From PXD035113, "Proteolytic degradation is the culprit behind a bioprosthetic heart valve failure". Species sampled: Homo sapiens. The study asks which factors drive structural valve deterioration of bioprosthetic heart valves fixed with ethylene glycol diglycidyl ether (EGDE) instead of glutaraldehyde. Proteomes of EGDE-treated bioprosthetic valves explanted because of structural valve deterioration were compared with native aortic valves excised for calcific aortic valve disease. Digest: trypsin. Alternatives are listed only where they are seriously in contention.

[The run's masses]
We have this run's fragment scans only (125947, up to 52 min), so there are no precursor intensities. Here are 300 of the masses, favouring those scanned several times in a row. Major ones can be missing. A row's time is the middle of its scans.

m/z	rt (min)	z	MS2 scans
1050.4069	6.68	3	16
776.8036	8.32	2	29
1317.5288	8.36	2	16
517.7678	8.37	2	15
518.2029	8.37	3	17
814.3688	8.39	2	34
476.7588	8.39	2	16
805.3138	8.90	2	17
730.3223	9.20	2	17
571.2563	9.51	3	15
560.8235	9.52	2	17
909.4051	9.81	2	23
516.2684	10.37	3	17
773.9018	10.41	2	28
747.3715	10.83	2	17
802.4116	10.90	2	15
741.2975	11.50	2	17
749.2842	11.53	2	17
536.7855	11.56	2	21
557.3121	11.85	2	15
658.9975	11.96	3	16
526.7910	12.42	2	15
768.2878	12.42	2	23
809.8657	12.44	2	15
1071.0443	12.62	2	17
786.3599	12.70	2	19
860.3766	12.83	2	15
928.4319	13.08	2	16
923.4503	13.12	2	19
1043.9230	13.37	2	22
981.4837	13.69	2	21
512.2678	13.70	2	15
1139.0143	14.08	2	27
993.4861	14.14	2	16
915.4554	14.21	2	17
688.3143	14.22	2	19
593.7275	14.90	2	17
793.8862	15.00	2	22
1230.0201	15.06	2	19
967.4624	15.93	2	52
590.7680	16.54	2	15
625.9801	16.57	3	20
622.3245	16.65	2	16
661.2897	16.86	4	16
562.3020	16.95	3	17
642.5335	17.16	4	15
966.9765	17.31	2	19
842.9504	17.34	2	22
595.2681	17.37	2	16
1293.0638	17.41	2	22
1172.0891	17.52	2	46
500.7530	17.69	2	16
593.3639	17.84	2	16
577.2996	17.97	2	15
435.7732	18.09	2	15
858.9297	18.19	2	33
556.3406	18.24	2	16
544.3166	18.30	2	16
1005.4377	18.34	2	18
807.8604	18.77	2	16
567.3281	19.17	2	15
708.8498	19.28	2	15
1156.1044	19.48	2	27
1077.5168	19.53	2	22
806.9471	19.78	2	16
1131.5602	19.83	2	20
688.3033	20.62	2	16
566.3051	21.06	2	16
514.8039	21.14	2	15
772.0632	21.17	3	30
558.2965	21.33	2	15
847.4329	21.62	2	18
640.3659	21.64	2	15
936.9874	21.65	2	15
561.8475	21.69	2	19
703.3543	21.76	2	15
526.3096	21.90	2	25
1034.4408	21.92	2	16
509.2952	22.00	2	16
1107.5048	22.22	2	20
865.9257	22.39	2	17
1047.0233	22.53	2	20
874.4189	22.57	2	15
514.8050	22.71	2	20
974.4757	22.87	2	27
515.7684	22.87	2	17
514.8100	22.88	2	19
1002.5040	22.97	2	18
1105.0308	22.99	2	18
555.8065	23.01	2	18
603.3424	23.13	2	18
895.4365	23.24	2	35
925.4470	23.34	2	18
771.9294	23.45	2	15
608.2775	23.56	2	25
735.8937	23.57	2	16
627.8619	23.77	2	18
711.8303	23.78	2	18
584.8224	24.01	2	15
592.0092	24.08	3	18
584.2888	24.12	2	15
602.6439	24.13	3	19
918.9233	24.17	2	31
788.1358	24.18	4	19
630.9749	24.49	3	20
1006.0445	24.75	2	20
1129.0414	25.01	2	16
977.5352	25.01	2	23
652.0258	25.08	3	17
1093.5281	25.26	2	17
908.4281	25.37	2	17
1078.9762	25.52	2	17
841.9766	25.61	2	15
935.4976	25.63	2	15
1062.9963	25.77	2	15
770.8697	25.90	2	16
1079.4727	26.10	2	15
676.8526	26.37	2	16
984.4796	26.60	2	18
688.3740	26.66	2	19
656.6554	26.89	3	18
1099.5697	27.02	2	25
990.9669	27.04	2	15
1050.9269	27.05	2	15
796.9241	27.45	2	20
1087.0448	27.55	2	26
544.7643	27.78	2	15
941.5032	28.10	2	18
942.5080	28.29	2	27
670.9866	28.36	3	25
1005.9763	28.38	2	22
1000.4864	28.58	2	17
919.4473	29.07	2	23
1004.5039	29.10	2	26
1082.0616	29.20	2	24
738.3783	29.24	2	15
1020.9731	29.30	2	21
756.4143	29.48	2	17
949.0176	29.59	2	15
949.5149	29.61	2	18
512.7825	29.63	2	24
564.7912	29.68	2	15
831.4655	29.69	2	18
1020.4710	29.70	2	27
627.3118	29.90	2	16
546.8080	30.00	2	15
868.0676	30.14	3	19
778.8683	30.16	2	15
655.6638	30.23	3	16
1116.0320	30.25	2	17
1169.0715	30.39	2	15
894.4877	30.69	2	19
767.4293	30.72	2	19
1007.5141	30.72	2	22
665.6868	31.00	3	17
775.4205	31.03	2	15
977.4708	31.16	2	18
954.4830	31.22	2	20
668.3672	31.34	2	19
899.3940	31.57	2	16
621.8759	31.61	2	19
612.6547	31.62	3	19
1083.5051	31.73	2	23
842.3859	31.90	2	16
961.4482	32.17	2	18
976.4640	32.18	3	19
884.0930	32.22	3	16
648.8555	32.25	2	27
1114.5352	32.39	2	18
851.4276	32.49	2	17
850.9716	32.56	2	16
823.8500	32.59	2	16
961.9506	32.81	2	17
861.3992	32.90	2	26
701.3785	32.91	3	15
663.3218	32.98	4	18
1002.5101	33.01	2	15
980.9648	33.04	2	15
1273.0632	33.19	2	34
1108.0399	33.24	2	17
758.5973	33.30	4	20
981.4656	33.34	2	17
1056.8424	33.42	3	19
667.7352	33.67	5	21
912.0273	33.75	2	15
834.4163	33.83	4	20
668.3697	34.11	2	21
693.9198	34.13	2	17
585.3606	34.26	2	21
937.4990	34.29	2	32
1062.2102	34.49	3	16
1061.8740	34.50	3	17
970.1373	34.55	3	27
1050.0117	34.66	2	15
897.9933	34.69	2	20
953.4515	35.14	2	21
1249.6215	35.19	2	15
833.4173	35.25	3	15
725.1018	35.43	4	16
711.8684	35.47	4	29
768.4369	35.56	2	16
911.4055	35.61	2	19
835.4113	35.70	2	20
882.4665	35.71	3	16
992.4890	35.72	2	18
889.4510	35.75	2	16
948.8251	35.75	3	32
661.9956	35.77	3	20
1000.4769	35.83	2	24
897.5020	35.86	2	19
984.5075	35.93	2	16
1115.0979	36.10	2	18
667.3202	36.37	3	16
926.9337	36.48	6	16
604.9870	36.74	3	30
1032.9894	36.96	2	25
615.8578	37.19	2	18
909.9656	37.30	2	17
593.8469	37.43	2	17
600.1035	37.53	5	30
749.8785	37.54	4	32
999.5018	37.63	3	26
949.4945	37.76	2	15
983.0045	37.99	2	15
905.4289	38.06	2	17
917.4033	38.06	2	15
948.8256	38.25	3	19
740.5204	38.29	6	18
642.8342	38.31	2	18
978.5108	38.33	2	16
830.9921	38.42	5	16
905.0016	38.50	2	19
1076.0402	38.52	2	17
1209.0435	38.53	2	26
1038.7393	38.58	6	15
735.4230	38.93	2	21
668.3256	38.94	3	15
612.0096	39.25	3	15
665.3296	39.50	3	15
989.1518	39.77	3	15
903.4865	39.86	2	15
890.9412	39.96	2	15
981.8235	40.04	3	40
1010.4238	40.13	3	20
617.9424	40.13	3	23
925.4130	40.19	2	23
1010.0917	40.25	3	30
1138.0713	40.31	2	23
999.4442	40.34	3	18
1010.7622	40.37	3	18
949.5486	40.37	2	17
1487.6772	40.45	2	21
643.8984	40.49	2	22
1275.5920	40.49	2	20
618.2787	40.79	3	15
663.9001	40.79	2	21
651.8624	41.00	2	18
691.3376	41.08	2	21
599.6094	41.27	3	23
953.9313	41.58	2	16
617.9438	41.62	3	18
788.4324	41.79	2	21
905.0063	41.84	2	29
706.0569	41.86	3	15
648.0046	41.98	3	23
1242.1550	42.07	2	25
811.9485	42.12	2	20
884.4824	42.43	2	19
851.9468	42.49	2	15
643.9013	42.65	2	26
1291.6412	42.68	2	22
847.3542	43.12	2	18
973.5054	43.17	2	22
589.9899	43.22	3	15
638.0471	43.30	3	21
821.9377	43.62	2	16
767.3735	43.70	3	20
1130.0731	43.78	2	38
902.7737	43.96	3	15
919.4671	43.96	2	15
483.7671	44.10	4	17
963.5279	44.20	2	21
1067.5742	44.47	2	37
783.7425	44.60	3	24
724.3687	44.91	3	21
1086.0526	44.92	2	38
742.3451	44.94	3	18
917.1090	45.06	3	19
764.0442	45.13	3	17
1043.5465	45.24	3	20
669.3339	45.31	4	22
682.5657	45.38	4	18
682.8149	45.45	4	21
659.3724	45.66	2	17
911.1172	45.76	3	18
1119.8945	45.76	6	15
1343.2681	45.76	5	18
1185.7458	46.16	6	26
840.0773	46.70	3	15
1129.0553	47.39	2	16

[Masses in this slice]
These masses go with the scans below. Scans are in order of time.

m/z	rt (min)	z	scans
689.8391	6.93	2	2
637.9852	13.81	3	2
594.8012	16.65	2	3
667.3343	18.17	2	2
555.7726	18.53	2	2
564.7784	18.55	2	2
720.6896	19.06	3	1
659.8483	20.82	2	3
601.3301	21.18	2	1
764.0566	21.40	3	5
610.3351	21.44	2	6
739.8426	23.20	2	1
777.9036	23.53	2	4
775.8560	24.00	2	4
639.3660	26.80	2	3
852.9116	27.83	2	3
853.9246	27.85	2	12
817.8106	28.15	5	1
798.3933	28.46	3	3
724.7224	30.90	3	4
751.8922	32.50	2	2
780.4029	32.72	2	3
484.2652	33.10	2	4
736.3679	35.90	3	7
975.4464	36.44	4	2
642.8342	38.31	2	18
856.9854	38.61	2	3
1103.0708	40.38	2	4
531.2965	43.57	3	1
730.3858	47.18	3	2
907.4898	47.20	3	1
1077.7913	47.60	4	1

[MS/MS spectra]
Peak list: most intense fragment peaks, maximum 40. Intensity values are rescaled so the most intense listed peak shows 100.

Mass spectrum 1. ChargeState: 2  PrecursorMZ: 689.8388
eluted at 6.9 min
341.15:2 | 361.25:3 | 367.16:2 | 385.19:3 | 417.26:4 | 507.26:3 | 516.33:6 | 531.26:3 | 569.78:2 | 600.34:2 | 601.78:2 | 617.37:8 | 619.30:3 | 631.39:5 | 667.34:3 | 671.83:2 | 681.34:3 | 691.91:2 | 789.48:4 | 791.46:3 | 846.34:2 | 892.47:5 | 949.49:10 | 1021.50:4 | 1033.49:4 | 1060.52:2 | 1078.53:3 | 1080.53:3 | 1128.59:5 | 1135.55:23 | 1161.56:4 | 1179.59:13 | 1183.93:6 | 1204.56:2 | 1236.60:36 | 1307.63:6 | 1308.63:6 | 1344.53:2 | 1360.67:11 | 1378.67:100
Interpretation: AATGEC(+57.02)TATVGK(+57.02)R - more likely than not
Peak annotations:
m/z 417.26: y3
m/z 516.33: y4
m/z 531.26: y9-NH3²⁺
m/z 617.37: y5
m/z 949.49: y8
m/z 1060.52: y9-H2O
m/z 1078.53: y9
m/z 1135.55: y10
m/z 1204.56: b12
m/z 1236.60: y11
m/z 1307.63: y12
m/z 1308.63: y12 M+1
m/z 1378.67: precursor

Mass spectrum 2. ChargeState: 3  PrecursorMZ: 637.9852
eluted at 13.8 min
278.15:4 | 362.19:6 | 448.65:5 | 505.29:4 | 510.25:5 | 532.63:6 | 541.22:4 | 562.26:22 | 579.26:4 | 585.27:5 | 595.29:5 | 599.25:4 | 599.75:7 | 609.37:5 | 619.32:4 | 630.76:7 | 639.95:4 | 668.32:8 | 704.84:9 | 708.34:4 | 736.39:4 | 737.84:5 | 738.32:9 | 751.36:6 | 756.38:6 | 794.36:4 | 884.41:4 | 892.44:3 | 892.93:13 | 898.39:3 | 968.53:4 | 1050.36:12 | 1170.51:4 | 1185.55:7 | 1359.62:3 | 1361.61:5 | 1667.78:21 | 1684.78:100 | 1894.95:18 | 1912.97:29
Interpretation: KVPLDSSPATC(+57.02)HNNIMK - almost certain
Peak annotations:
m/z 278.15: y2
m/z 562.26: y15³⁺
m/z 595.29: y16³⁺
m/z 619.32: y5
m/z 756.38: y6
m/z 794.36: y14²⁺
m/z 892.44: y16²⁺
m/z 1185.55: y10
m/z 1359.62: y12
m/z 1667.78: y15-NH3
m/z 1684.78: y15

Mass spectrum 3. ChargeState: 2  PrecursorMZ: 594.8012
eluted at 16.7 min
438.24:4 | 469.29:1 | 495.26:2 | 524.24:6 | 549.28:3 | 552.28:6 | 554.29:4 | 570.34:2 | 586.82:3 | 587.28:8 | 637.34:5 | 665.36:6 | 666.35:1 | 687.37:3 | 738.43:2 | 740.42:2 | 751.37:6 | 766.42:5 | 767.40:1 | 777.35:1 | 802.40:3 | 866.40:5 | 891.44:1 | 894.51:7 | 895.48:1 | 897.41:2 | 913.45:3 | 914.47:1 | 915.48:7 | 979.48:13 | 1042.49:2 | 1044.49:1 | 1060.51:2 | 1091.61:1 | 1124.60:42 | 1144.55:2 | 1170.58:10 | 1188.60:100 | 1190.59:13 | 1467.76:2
Interpretation: no reliable match

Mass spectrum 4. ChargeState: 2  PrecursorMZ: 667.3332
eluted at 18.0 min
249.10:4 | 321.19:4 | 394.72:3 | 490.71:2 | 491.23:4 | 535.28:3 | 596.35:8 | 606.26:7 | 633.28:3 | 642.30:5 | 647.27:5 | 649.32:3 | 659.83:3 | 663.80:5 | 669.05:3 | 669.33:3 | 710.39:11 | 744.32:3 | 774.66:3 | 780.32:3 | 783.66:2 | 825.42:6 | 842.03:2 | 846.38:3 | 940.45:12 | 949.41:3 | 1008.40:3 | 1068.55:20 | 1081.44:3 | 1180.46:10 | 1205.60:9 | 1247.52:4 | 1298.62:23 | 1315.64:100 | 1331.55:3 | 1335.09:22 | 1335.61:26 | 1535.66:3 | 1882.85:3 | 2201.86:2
Interpretation: QHKDDNPNLPR - almost certain
Peak annotations:
m/z 249.10: b2-NH3
m/z 491.23: b4-H2O
m/z 596.35: y5
m/z 606.26: b5-H2O
m/z 710.39: y6
m/z 825.42: y7
m/z 940.45: y8
m/z 949.41: b8
m/z 1068.55: y9
m/z 1205.60: y10

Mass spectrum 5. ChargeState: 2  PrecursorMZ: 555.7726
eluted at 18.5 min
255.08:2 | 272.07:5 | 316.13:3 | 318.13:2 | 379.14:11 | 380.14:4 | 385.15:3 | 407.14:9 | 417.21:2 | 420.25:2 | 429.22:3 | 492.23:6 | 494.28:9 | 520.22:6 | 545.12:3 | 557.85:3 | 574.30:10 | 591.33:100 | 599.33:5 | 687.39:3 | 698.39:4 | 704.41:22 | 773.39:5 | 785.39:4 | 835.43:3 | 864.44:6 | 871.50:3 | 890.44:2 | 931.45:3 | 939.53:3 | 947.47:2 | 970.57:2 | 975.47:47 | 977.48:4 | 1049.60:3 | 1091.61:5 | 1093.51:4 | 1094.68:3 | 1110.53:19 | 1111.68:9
Interpretation: YT(-18.01)C(+57.02)LPGYVR - highly likely
Peak annotations:
m/z 379.14: a3
m/z 407.14: b3
m/z 492.23: a4
m/z 520.22: b4
m/z 574.30: y5-NH3
m/z 591.33: y5
m/z 704.41: y6
m/z 864.44: y7
m/z 947.47: y8
m/z 1110.53: precursor

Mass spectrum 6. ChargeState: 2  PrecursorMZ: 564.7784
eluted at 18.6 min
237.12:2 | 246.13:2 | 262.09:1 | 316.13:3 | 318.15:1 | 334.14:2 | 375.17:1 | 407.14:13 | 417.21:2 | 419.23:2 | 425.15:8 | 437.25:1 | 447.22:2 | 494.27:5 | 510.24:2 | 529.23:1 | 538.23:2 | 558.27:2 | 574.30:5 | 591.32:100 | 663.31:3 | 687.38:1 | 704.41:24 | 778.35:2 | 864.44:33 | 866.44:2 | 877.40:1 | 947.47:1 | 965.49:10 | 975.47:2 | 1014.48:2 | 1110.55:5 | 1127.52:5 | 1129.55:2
Relative to scan 5, this peptide measures about 18.01 Da heavier. Recurring here: scan 5's y5, y6 and y7. Shifted by that mass: scan 5's b3 to 425.15, b4 to 538.23, y8 to 965.49.
Interpretation: YTC(+57.02)LPGYVR - almost certain
Peak annotations:
m/z 237.12: a2
m/z 262.09: internal-TC(+57.02)
m/z 318.15: internal-PGY
m/z 375.17: internal-TC(+57.02)L
m/z 407.14: b3-H2O
m/z 417.21: internal-PGYV
m/z 425.15: b3
m/z 437.25: y3
m/z 494.27: y4
m/z 510.24: a4
m/z 538.23: b4
m/z 574.30: y5-NH3
m/z 591.32: y5
m/z 687.38: y6-NH3
m/z 704.41: y6
m/z 864.44: y7
m/z 965.49: y8

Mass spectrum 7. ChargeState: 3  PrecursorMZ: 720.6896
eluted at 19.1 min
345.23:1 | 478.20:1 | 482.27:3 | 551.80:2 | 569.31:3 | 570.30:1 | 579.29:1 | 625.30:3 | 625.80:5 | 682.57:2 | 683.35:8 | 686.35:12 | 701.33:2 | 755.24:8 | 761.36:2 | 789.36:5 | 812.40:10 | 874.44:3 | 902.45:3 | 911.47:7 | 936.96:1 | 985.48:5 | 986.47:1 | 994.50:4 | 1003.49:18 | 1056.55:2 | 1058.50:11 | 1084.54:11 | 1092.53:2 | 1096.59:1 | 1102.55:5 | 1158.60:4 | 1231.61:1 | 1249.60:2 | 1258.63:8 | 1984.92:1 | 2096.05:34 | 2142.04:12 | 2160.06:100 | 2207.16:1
Interpretation: MRPSTDTITVM(+15.99)VENSHGLR - almost certain
Peak annotations:
m/z 345.23: y3
m/z 482.27: y4
m/z 569.31: y5
m/z 579.29: y10²⁺
m/z 625.30: b11²⁺
m/z 683.35: y6
m/z 686.35: y12²⁺
m/z 761.36: a7
m/z 789.36: b7
m/z 812.40: y7
m/z 874.44: a8
m/z 902.45: b8
m/z 911.47: y8
m/z 936.96: y17²⁺
m/z 985.48: b9-H2O
m/z 986.47: b9-NH3
m/z 994.50: y9-CH4SO
m/z 1003.49: b9
m/z 1058.50: y9
m/z 1084.54: b10-H2O
m/z 1102.55: b10
m/z 1249.60: b11
m/z 1258.63: y11
m/z 2160.06: precursor

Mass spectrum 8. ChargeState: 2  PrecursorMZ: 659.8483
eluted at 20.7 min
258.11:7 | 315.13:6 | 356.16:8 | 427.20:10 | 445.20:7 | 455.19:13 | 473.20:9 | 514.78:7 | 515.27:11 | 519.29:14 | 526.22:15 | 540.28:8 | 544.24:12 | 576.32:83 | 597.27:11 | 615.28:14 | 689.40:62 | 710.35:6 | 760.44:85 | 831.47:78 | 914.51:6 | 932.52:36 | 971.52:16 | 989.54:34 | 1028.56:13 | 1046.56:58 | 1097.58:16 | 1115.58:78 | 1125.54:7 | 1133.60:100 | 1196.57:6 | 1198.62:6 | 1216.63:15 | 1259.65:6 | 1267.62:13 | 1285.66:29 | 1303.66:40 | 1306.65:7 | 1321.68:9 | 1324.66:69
Interpretation: no peptide assigned

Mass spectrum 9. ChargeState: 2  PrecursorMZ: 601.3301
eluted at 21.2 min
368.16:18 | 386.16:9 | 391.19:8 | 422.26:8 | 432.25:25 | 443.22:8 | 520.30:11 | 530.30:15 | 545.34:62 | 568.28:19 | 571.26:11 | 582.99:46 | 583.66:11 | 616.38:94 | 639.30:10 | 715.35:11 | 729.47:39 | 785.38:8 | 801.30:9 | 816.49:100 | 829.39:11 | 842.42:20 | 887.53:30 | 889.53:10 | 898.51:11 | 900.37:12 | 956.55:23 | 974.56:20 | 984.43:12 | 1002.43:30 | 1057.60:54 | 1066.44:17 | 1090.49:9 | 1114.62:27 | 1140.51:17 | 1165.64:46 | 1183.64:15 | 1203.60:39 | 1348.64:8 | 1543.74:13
Interpretation: SGT(-18.01)SASLAISGLR - about even / SGTS(-18.01)ASLAISGLR - about even
Peak annotations for the first candidate:
m/z 368.16: b5-H2O
m/z 386.16: b5
m/z 432.25: y4
m/z 520.30: y11-H2O²⁺
m/z 545.34: y5
m/z 568.28: b7-H2O
m/z 616.38: y6
m/z 639.30: b8-H2O
m/z 729.47: y7
m/z 816.49: y8
m/z 887.53: y9
m/z 956.55: y10-H2O
m/z 974.56: y10
m/z 1057.60: y11
m/z 1114.62: y12

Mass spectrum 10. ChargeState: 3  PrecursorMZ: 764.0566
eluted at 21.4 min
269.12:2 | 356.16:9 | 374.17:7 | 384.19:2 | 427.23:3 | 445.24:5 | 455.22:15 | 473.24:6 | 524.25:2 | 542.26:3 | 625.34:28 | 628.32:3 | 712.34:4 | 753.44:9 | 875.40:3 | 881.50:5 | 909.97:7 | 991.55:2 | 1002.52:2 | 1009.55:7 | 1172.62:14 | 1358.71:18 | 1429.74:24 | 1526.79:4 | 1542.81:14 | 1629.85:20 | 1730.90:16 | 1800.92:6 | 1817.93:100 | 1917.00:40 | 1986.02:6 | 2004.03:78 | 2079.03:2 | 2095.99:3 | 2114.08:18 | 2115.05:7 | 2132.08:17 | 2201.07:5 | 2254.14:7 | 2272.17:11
Interpretation: ATNSVGSKDSSGALIVQEPPSFV - about even
Peak annotations:
m/z 269.12: b3-H2O
m/z 356.16: b4-H2O
m/z 374.17: b4
m/z 445.24: a5
m/z 455.22: b5-H2O
m/z 473.24: b5
m/z 1002.52: y20²⁺
m/z 1817.93: y18
m/z 1917.00: y19
m/z 1986.02: y20-H2O
m/z 2004.03: y20

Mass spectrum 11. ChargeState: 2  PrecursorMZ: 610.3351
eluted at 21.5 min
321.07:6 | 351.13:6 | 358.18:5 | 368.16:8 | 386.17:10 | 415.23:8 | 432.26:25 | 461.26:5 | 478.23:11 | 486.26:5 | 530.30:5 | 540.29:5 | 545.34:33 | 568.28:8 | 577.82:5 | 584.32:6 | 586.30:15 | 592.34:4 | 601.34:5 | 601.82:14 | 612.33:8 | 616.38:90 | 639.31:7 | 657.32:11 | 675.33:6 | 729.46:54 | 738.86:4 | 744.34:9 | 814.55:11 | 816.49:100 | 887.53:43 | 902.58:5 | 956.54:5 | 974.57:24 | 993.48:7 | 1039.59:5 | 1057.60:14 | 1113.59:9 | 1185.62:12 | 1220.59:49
Interpretation: SGTSASLAISGLR - almost certain
Peak annotations:
m/z 386.17: b5-H2O
m/z 415.23: y4-NH3
m/z 432.26: y4
m/z 545.34: y5
m/z 601.34: precursor-H2O²⁺
m/z 601.82: precursor-NH3²⁺
m/z 616.38: y6
m/z 657.32: b8-H2O
m/z 675.33: b8
m/z 729.46: y7
m/z 816.49: y8
m/z 887.53: y9
m/z 956.54: y10-H2O
m/z 974.57: y10
m/z 1057.60: y11-H2O

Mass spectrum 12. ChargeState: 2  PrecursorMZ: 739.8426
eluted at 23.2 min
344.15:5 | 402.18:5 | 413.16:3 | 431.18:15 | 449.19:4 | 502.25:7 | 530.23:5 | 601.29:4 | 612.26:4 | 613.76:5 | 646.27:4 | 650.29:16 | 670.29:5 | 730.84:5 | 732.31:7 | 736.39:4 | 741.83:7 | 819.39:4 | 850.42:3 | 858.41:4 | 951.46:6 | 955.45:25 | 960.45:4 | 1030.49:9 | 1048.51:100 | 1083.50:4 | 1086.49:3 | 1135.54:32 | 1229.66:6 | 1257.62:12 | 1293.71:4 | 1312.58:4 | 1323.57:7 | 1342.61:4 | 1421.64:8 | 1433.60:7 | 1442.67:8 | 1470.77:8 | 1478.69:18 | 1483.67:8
Interpretation: N(+0.98)DLSPTTVMSEGAR - more likely than not
Peak annotations:
m/z 344.15: b3
m/z 413.16: b4-H2O
m/z 431.18: b4
m/z 650.29: y6
m/z 730.84: precursor-H2O²⁺
m/z 951.46: y9
m/z 1030.49: y10-H2O
m/z 1048.51: y10
m/z 1135.54: y11
m/z 1478.69: precursor

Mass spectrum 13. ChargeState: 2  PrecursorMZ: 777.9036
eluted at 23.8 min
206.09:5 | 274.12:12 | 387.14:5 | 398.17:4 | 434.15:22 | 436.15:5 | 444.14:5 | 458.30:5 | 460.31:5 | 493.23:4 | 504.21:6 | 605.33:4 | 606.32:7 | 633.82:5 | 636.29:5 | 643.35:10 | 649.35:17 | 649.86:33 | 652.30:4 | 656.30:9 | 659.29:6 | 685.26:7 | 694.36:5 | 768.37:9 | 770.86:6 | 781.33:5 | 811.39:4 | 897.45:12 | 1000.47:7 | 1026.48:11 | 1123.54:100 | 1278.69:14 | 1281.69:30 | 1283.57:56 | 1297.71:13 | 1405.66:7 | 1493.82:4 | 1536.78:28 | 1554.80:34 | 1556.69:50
Interpretation: QEPGENSEILPTLK - about even
Peak annotations:
m/z 458.30: y4
m/z 649.35: y12²⁺
m/z 1297.71: y12
m/z 1554.80: precursor
Further peaks fit a co-eluting peptide: C(+57.02)LC(+57.02)PEGFSLSSSGR, charge 2, m/z 778.84; its peaks: b2 274.12, b3 434.15, y6 606.32, y11 1123.54, y12 1283.57

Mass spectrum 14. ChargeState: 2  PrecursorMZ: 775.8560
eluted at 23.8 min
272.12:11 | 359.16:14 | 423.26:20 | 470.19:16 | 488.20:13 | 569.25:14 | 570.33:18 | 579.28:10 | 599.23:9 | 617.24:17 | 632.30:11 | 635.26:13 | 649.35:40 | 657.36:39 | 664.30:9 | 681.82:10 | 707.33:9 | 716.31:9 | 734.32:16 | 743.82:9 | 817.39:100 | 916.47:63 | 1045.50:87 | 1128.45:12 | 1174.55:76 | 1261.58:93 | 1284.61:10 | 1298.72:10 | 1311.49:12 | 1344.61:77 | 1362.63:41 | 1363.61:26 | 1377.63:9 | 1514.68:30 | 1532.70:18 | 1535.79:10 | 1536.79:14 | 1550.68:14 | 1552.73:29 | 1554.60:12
Interpretation: TSTSEEVC(+57.02)SFYLK - almost certain
Peak annotations:
m/z 272.12: b3-H2O
m/z 359.16: b4-H2O
m/z 423.26: y3
m/z 488.20: b5-H2O
m/z 570.33: y4
m/z 617.24: b6-H2O
m/z 635.26: b6
m/z 657.36: y5
m/z 681.82: y11²⁺
m/z 716.31: b7-H2O
m/z 734.32: b7
m/z 817.39: y6
m/z 916.47: y7
m/z 1045.50: y8
m/z 1128.45: b10
m/z 1174.55: y9
m/z 1261.58: y10
m/z 1344.61: y11-H2O
m/z 1362.63: y11

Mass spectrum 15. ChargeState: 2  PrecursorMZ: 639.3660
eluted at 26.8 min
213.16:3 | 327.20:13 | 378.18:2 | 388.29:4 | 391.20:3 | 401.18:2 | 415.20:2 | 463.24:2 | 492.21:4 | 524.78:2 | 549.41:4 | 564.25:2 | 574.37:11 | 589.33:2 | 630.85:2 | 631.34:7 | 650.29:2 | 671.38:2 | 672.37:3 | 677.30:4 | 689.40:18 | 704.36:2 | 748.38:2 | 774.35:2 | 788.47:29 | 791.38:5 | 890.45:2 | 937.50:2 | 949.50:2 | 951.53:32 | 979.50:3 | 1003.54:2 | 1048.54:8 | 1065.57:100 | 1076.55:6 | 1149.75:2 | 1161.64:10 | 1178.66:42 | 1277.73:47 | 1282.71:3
Interpretation: VLNYVDWIKK - almost certain
Peak annotations:
m/z 213.16: b2
m/z 327.20: b3
m/z 388.29: y3
m/z 391.20: internal-LNY
m/z 401.18: internal-VDW
m/z 415.20: internal-DWI
m/z 492.21: internal-NYVD
m/z 524.78: y8-NH3²⁺
m/z 564.25: internal-YVDW
m/z 574.37: y4
m/z 589.33: b5
m/z 630.85: precursor-NH3²⁺
m/z 671.38: y5-H2O
m/z 672.37: y5-NH3
m/z 689.40: y5
m/z 704.36: b6
m/z 788.47: y6
m/z 890.45: b7
m/z 951.53: y7
m/z 1003.54: b8
m/z 1048.54: y8-NH3
m/z 1065.57: y8
m/z 1161.64: y9-NH3
m/z 1178.66: y9
m/z 1277.73: precursor

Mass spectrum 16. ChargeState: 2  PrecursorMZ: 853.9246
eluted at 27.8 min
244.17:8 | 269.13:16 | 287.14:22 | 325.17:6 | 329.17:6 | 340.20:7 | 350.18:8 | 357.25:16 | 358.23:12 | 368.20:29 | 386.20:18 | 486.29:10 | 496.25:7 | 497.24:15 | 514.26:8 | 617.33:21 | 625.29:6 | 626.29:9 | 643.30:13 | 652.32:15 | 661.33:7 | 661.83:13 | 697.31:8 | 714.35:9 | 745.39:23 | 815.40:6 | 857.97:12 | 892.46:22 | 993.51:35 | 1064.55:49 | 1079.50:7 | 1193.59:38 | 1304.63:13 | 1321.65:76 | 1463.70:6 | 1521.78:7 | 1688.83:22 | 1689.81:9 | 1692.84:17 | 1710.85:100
Interpretation: ANTVQEATFQMELPK - almost certain
Peak annotations:
m/z 244.17: y2
m/z 269.13: b3-H2O
m/z 287.14: b3
m/z 357.25: y3
m/z 368.20: b4-H2O
m/z 386.20: b4
m/z 486.29: y4
m/z 496.25: b5-H2O
m/z 497.24: b5-NH3
m/z 514.26: b5
m/z 617.33: y5
m/z 625.29: b6-H2O
m/z 626.29: b6-NH3
m/z 643.30: b6
m/z 652.32: y11-H2O²⁺
m/z 661.33: y11²⁺
m/z 697.31: b7-NH3
m/z 714.35: b7
m/z 745.39: y6
m/z 815.40: b8
m/z 892.46: y7
m/z 993.51: y8
m/z 1064.55: y9
m/z 1193.59: y10
m/z 1304.63: y11-NH3
m/z 1321.65: y11
m/z 1463.70: b13
m/z 1521.78: y13

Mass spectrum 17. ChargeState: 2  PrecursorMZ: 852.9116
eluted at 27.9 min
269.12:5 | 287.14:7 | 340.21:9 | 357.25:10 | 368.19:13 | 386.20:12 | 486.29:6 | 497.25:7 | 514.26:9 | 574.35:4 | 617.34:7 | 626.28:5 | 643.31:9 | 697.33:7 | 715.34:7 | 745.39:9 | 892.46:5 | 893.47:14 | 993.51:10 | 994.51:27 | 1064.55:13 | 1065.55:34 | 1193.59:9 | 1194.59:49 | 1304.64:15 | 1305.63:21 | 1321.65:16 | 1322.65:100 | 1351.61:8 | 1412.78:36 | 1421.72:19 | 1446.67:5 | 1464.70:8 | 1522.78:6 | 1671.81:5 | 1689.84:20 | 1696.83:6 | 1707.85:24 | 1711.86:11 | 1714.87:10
Interpretation: ANTVQEAT(-18.01)FQM(+15.99)ELPK - less likely
Peak annotations:
m/z 269.12: b3-H2O
m/z 287.14: b3
m/z 357.25: y3
m/z 368.19: b4-H2O
m/z 386.20: b4
m/z 486.29: y4
m/z 514.26: b5
m/z 626.28: b6-NH3
m/z 643.31: b6
m/z 697.33: b7-NH3

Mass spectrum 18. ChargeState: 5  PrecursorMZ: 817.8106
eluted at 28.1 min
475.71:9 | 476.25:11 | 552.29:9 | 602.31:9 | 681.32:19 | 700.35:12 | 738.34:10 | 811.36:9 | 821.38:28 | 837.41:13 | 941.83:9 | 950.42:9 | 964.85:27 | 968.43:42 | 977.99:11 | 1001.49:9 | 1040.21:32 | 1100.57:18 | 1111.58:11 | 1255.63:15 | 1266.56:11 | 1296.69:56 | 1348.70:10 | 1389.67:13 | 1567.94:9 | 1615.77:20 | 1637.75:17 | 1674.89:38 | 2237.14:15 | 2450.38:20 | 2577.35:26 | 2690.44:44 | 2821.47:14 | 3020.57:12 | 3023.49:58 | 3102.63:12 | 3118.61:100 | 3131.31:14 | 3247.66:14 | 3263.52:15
Interpretation: no confident match

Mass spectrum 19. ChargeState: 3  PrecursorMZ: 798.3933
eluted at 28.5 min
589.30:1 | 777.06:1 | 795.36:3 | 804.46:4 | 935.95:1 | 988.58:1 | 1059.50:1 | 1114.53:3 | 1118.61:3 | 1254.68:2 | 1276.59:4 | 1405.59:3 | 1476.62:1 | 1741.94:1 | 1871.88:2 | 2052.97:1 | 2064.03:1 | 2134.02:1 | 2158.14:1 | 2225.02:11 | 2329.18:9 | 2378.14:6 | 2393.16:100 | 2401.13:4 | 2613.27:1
Interpretation: (+26.02)-KGETFSC(+57.02)M(+15.99)VGHEALPLAFTQK - less likely
Peak annotations:
m/z 589.30: b5
m/z 777.06: precursor-CH4SO³⁺
m/z 795.36: b14²⁺
m/z 804.46: y7
m/z 935.95: b17²⁺
m/z 988.58: y9
m/z 1254.68: y11
m/z 1405.59: b12
m/z 1476.62: b13
m/z 2393.16: precursor

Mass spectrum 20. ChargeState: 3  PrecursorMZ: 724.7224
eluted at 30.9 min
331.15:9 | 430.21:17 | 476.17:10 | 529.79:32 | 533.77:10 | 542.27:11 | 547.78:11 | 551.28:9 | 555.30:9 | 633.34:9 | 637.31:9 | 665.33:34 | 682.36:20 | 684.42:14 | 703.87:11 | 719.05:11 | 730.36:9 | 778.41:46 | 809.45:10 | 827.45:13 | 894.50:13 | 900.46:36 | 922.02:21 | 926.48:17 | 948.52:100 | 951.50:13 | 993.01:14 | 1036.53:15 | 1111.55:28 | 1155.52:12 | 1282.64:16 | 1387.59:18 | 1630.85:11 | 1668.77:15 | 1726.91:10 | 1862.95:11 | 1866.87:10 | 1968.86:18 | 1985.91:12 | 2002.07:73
Interpretation: AVC(+57.02)VLKGDGPVQGIINFEQK - highly likely
Peak annotations:
m/z 331.15: b3
m/z 430.21: b4
m/z 529.79: y9-H2O²⁺
m/z 551.28: y4
m/z 665.33: y5
m/z 719.05: precursor-NH3³⁺
m/z 778.41: y6
m/z 900.46: b9
m/z 948.52: y8
m/z 993.01: y18-NH3²⁺
m/z 2002.07: y18

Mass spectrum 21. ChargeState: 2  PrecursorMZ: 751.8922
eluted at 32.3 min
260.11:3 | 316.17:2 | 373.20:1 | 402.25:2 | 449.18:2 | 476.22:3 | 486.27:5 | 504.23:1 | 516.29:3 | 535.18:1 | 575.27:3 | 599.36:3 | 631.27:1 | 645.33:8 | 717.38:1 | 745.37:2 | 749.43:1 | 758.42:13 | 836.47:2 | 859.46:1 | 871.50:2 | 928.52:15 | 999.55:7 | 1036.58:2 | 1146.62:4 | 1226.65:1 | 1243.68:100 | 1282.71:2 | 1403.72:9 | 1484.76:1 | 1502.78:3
Interpretation: VC(+57.02)PFAGILENGAVR - almost certain
Peak annotations:
m/z 260.11: b2
m/z 316.17: internal-PFA
m/z 402.25: y4
m/z 504.23: b4
m/z 516.29: y5
m/z 575.27: b5
m/z 645.33: y6
m/z 717.38: a7
m/z 745.37: b7
m/z 758.42: y7
m/z 871.50: y8
m/z 928.52: y9
m/z 999.55: y10
m/z 1146.62: y11
m/z 1226.65: y12-NH3
m/z 1243.68: y12
m/z 1403.72: y13
m/z 1502.78: precursor

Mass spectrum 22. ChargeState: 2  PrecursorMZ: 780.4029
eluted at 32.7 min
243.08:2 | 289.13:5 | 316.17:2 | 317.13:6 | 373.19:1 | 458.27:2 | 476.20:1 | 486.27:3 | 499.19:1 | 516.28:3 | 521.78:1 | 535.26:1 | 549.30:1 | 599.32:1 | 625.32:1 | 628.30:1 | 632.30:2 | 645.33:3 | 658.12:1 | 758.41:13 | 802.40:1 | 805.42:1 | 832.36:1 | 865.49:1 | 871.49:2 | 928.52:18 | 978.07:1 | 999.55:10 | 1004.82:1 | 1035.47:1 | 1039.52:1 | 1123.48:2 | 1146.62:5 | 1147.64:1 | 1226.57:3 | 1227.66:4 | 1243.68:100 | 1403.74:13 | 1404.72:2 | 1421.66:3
Compared with scan 21, the neutral mass is about 57.02 Da heavier. Recurring here: that scan's y6, y7, y8, y9, y10, y11 and y12. Shifted by that mass: scan 21's b2 to 317.13, b7 to 802.40.
Interpretation: (+57.02)-VC(+57.02)PFAGILENGAVR - highly likely
Peak annotations:
m/z 289.13: a2
m/z 316.17: internal-PFA
m/z 317.13: b2
m/z 486.27: internal-PFAGI
m/z 628.30: y6-NH3
m/z 645.33: y6
m/z 758.41: y7
m/z 802.40: b7
m/z 871.49: y8
m/z 928.52: y9
m/z 999.55: y10
m/z 1146.62: y11
m/z 1243.68: y12

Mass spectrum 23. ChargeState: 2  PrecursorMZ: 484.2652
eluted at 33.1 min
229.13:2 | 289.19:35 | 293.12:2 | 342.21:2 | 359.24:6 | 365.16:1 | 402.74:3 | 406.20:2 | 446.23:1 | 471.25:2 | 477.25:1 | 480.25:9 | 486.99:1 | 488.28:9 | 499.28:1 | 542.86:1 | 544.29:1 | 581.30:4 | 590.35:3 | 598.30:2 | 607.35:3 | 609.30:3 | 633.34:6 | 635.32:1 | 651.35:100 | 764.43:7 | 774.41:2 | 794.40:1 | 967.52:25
Interpretation: unassigned

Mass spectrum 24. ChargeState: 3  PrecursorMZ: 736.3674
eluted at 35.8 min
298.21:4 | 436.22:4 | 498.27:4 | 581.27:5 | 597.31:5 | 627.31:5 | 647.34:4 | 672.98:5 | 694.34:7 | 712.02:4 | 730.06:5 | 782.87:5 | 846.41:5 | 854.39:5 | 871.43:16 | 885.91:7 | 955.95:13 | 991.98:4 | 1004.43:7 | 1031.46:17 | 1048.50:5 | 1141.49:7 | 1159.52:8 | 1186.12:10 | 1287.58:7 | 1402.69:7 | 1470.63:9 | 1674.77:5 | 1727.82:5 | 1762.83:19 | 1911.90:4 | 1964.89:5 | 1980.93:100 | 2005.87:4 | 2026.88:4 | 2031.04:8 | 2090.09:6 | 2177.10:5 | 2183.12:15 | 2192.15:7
Interpretation: LIAFAQYLQQC(+57.02)PFEDHVK - almost certain
Peak annotations:
m/z 298.21: b3
m/z 436.22: y7²⁺
m/z 498.27: y4
m/z 627.31: y5
m/z 846.41: y13²⁺
m/z 871.43: y7
m/z 1031.46: y8
m/z 1141.49: y9-H2O
m/z 1159.52: y9
m/z 1287.58: y10
m/z 1674.77: y13-NH3
m/z 1762.83: y14
m/z 1980.93: y16

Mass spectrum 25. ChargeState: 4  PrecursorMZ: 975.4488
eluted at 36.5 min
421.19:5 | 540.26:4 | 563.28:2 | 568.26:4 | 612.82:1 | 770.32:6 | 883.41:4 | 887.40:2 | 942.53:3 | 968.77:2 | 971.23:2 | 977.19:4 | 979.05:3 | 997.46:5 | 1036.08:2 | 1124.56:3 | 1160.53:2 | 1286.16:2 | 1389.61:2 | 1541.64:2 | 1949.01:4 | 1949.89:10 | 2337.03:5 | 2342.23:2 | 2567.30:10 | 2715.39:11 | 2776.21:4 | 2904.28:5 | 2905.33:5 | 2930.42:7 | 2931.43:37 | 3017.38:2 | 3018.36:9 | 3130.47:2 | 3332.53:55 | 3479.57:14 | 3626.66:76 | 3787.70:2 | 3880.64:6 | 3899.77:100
Interpretation: MNIEVGNISYTGAIISWSSSEPC(+57.02)LEDYYHIMYR - about even
Peak annotations:
m/z 1160.53: y8
m/z 1389.61: y23²⁺
m/z 1949.89: precursor²⁺
m/z 3017.38: b27

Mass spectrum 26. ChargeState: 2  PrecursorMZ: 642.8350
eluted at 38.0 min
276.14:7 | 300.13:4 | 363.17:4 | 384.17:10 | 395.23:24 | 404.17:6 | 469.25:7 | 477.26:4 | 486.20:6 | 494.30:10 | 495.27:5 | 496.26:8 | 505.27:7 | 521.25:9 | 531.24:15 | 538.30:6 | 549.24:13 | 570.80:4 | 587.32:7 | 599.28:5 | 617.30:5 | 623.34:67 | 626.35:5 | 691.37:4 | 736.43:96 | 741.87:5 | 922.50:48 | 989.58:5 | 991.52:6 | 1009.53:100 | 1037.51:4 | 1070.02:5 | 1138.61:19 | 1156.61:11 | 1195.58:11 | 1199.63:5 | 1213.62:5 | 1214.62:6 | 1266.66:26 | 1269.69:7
Interpretation: AGFSWIEVTFK - almost certain
Peak annotations:
m/z 276.14: b3
m/z 363.17: b4
m/z 395.23: y3
m/z 494.30: y4
m/z 496.26: y8-H2O²⁺
m/z 505.27: y8²⁺
m/z 521.25: a5
m/z 531.24: b5-H2O
m/z 549.24: b5
m/z 623.34: y5
m/z 736.43: y6
m/z 922.50: y7
m/z 991.52: y8-H2O
m/z 1009.53: y8
m/z 1138.61: y9-H2O
m/z 1156.61: y9
m/z 1213.62: y10
m/z 1214.62: y10 M+1

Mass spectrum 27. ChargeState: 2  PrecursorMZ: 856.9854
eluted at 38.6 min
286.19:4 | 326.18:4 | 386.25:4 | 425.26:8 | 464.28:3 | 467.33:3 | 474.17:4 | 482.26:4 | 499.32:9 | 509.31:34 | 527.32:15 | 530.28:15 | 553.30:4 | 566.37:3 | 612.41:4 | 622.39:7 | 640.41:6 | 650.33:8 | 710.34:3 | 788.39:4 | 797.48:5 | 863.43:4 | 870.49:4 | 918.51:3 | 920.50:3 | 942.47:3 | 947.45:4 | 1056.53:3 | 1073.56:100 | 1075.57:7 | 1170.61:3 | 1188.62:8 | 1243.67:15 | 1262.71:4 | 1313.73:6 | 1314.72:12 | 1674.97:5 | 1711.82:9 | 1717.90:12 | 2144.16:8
Interpretation: AITIAGIPQSIIEC(+57.02)VK - highly likely
Peak annotations:
m/z 509.31: b6-H2O
m/z 527.32: b6
m/z 612.41: a7
m/z 622.39: b7-H2O
m/z 640.41: b7
m/z 1056.53: y9-NH3
m/z 1073.56: y9
m/z 1243.67: y11
m/z 1314.72: y12

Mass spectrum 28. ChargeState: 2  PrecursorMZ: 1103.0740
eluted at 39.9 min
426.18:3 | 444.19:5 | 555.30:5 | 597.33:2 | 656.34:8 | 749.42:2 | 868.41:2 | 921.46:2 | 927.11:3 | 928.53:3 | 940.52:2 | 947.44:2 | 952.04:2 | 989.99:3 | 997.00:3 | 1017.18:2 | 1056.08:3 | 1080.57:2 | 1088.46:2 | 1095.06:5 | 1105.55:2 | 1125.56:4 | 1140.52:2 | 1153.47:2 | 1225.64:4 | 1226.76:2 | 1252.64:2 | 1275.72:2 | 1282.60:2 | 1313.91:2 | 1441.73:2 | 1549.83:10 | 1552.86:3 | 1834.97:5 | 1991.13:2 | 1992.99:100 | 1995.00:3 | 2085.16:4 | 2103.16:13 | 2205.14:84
Interpretation: LVPNMTPEVVGEQVTSYLTK - about even
Peak annotations:
m/z 444.19: internal-PNMT
m/z 555.30: b5
m/z 656.34: b6
m/z 997.00: y18²⁺
m/z 1080.57: b10
m/z 1125.56: y10
m/z 1549.83: y14
m/z 1992.99: y18
m/z 2205.14: precursor

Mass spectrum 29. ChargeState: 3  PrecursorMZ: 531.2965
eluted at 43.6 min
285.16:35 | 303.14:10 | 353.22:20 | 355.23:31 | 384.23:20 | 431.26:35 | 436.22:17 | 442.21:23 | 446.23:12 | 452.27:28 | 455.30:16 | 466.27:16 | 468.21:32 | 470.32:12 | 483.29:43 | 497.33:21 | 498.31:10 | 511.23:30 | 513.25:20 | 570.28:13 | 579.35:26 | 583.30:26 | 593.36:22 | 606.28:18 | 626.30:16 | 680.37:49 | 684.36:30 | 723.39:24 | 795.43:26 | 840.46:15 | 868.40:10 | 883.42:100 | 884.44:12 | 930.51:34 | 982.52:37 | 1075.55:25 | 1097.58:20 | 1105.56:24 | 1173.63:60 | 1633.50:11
Interpretation: LLGNVLVC(+57.02)VLAHHF - more likely than not
Peak annotations:
m/z 303.14: y2
m/z 442.21: y7²⁺
m/z 511.23: y4
m/z 593.36: b6-NH3
m/z 723.39: y6
m/z 883.42: y7

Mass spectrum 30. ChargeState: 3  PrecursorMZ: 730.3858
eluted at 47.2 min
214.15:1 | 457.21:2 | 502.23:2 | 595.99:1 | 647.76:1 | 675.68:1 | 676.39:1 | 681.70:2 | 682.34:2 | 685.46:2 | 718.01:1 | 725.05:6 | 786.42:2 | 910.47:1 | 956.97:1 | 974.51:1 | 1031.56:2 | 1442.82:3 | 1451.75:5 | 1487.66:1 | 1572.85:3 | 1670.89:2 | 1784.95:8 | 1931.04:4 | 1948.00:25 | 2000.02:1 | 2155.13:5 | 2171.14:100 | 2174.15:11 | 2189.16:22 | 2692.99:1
Interpretation: QLYNVEATSYALLALLQLK + a calcium ion in place of two protons (+37.947 Da) (site open) - about even
Peak annotations:
m/z 502.23: b4-NH3
m/z 685.46: y6
m/z 786.42: y14²⁺
m/z 974.51: y17²⁺
m/z 1487.66: b13-NH3
m/z 1670.89: y15
m/z 1784.95: y16
m/z 1948.00: y17
m/z 2189.16: precursor

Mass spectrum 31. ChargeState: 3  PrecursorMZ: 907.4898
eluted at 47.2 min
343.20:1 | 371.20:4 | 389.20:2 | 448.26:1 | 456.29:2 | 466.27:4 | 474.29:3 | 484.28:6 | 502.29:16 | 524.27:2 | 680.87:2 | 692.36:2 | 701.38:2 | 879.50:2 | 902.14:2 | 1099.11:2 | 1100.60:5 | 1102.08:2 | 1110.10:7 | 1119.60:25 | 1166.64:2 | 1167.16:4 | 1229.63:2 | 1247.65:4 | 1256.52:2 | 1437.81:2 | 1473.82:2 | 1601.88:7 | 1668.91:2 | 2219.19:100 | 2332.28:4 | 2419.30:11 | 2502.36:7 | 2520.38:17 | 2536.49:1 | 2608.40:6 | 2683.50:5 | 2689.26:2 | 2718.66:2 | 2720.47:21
Interpretation: ISTSLPVLDLIDAIQPGSINYDLLK, carrying a sodium ion in place of a proton (+21.982 Da) at an undetermined site - about even
Peak annotations:
m/z 371.20: b4-H2O
m/z 389.20: b4
m/z 474.29: a5
m/z 484.28: b5-H2O
m/z 502.29: b5
m/z 680.87: y12²⁺
m/z 1110.10: y20²⁺
m/z 1119.60: y10
m/z 1166.64: y21²⁺
m/z 1247.65: y11
m/z 1473.82: b14
m/z 1601.88: b15
m/z 2219.19: y20
m/z 2332.28: y21
m/z 2419.30: y22
m/z 2502.36: y23-H2O
m/z 2520.38: y23
m/z 2720.47: precursor

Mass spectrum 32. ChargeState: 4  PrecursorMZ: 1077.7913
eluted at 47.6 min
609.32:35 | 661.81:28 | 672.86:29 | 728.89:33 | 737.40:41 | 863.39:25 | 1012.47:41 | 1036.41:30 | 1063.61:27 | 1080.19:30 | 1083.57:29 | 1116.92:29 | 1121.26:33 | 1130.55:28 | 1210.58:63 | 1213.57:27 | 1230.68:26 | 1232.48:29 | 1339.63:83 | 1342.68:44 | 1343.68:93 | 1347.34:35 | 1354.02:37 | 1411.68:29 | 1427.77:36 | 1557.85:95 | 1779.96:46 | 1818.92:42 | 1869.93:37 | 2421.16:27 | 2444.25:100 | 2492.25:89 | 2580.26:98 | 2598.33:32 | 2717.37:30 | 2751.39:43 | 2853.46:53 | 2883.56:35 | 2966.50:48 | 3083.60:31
Interpretation: FDPAKLDQIESVITATSAN(-17.03)TQLVLETLAQM(+15.99)DDLQDFLSK - less likely / FDPAKLDQIESVITATSANTQLVLETLAQ(-17.03)M(+15.99)DDLQDFLSK - less likely / FDPAKLDQIESVITATSANTQ(-17.03)LVLETLAQM(+15.99)DDLQDFLSK - less likely
Peak annotations for the first candidate:
m/z 609.32: y5
m/z 728.89: b13²⁺
m/z 737.40: y6
m/z 1343.68: b12
m/z 1557.85: b14
m/z 1818.92: y33²⁺
m/z 1869.93: b18-H2O
m/z 2421.16: y21
m/z 2492.25: y22
m/z 2751.39: y25

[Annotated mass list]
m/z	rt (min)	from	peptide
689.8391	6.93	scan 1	AATGEC(+57.02)TATVGK(+57.02)R (uncertain)
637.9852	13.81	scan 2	KVPLDSSPATC(+57.02)HNNIMK
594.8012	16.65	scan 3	unlabelled
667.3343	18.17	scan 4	QHKDDNPNLPR
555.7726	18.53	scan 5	YT(-18.01)C(+57.02)LPGYVR
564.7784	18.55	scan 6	YTC(+57.02)LPGYVR
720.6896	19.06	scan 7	MRPSTDTITVM(+15.99)VENSHGLR
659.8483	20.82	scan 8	unlabelled
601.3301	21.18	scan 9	SGT(-18.01)SASLAISGLR (site uncertain)
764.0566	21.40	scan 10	ATNSVGSKDSSGALIVQEPPSFV (uncertain)
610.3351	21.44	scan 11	SGTSASLAISGLR
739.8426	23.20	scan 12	N(+0.98)DLSPTTVMSEGAR (uncertain)
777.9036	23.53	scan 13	QEPGENSEILPTLK (uncertain)
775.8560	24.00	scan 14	TSTSEEVC(+57.02)SFYLK
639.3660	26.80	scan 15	VLNYVDWIKK
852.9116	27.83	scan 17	ANTVQEAT(-18.01)FQM(+15.99)ELPK (only a guess)
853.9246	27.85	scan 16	ANTVQEATFQMELPK
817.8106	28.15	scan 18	unlabelled
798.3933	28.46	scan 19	(+26.02)-KGETFSC(+57.02)M(+15.99)VGHEALPLAFTQK (only a guess)
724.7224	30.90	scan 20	AVC(+57.02)VLKGDGPVQGIINFEQK
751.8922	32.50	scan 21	VC(+57.02)PFAGILENGAVR
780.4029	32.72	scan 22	(+57.02)-VC(+57.02)PFAGILENGAVR
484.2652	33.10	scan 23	unlabelled
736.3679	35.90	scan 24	LIAFAQYLQQC(+57.02)PFEDHVK
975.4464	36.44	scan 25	MNIEVGNISYTGAIISWSSSEPC(+57.02)LEDYYHIMYR (only a guess)
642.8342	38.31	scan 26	AGFSWIEVTFK
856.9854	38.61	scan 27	AITIAGIPQSIIEC(+57.02)VK
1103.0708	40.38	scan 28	LVPNMTPEVVGEQVTSYLTK (uncertain)
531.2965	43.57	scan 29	LLGNVLVC(+57.02)VLAHHF (uncertain)
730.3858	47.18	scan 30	QLYNVEATSYALLALLQLK and a calcium ion in place of two protons (+37.947 Da), position not fixed by the fragments (only a guess)
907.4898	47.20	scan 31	ISTSLPVLDLIDAIQPGSINYDLLK, carrying a sodium ion in place of a proton (+21.982 Da) at an undetermined site (only a guess)
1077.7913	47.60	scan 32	FDPAKLDQIESVITATSAN(-17.03)TQLVLETLAQM(+15.99)DDLQDFLSK (only a guess)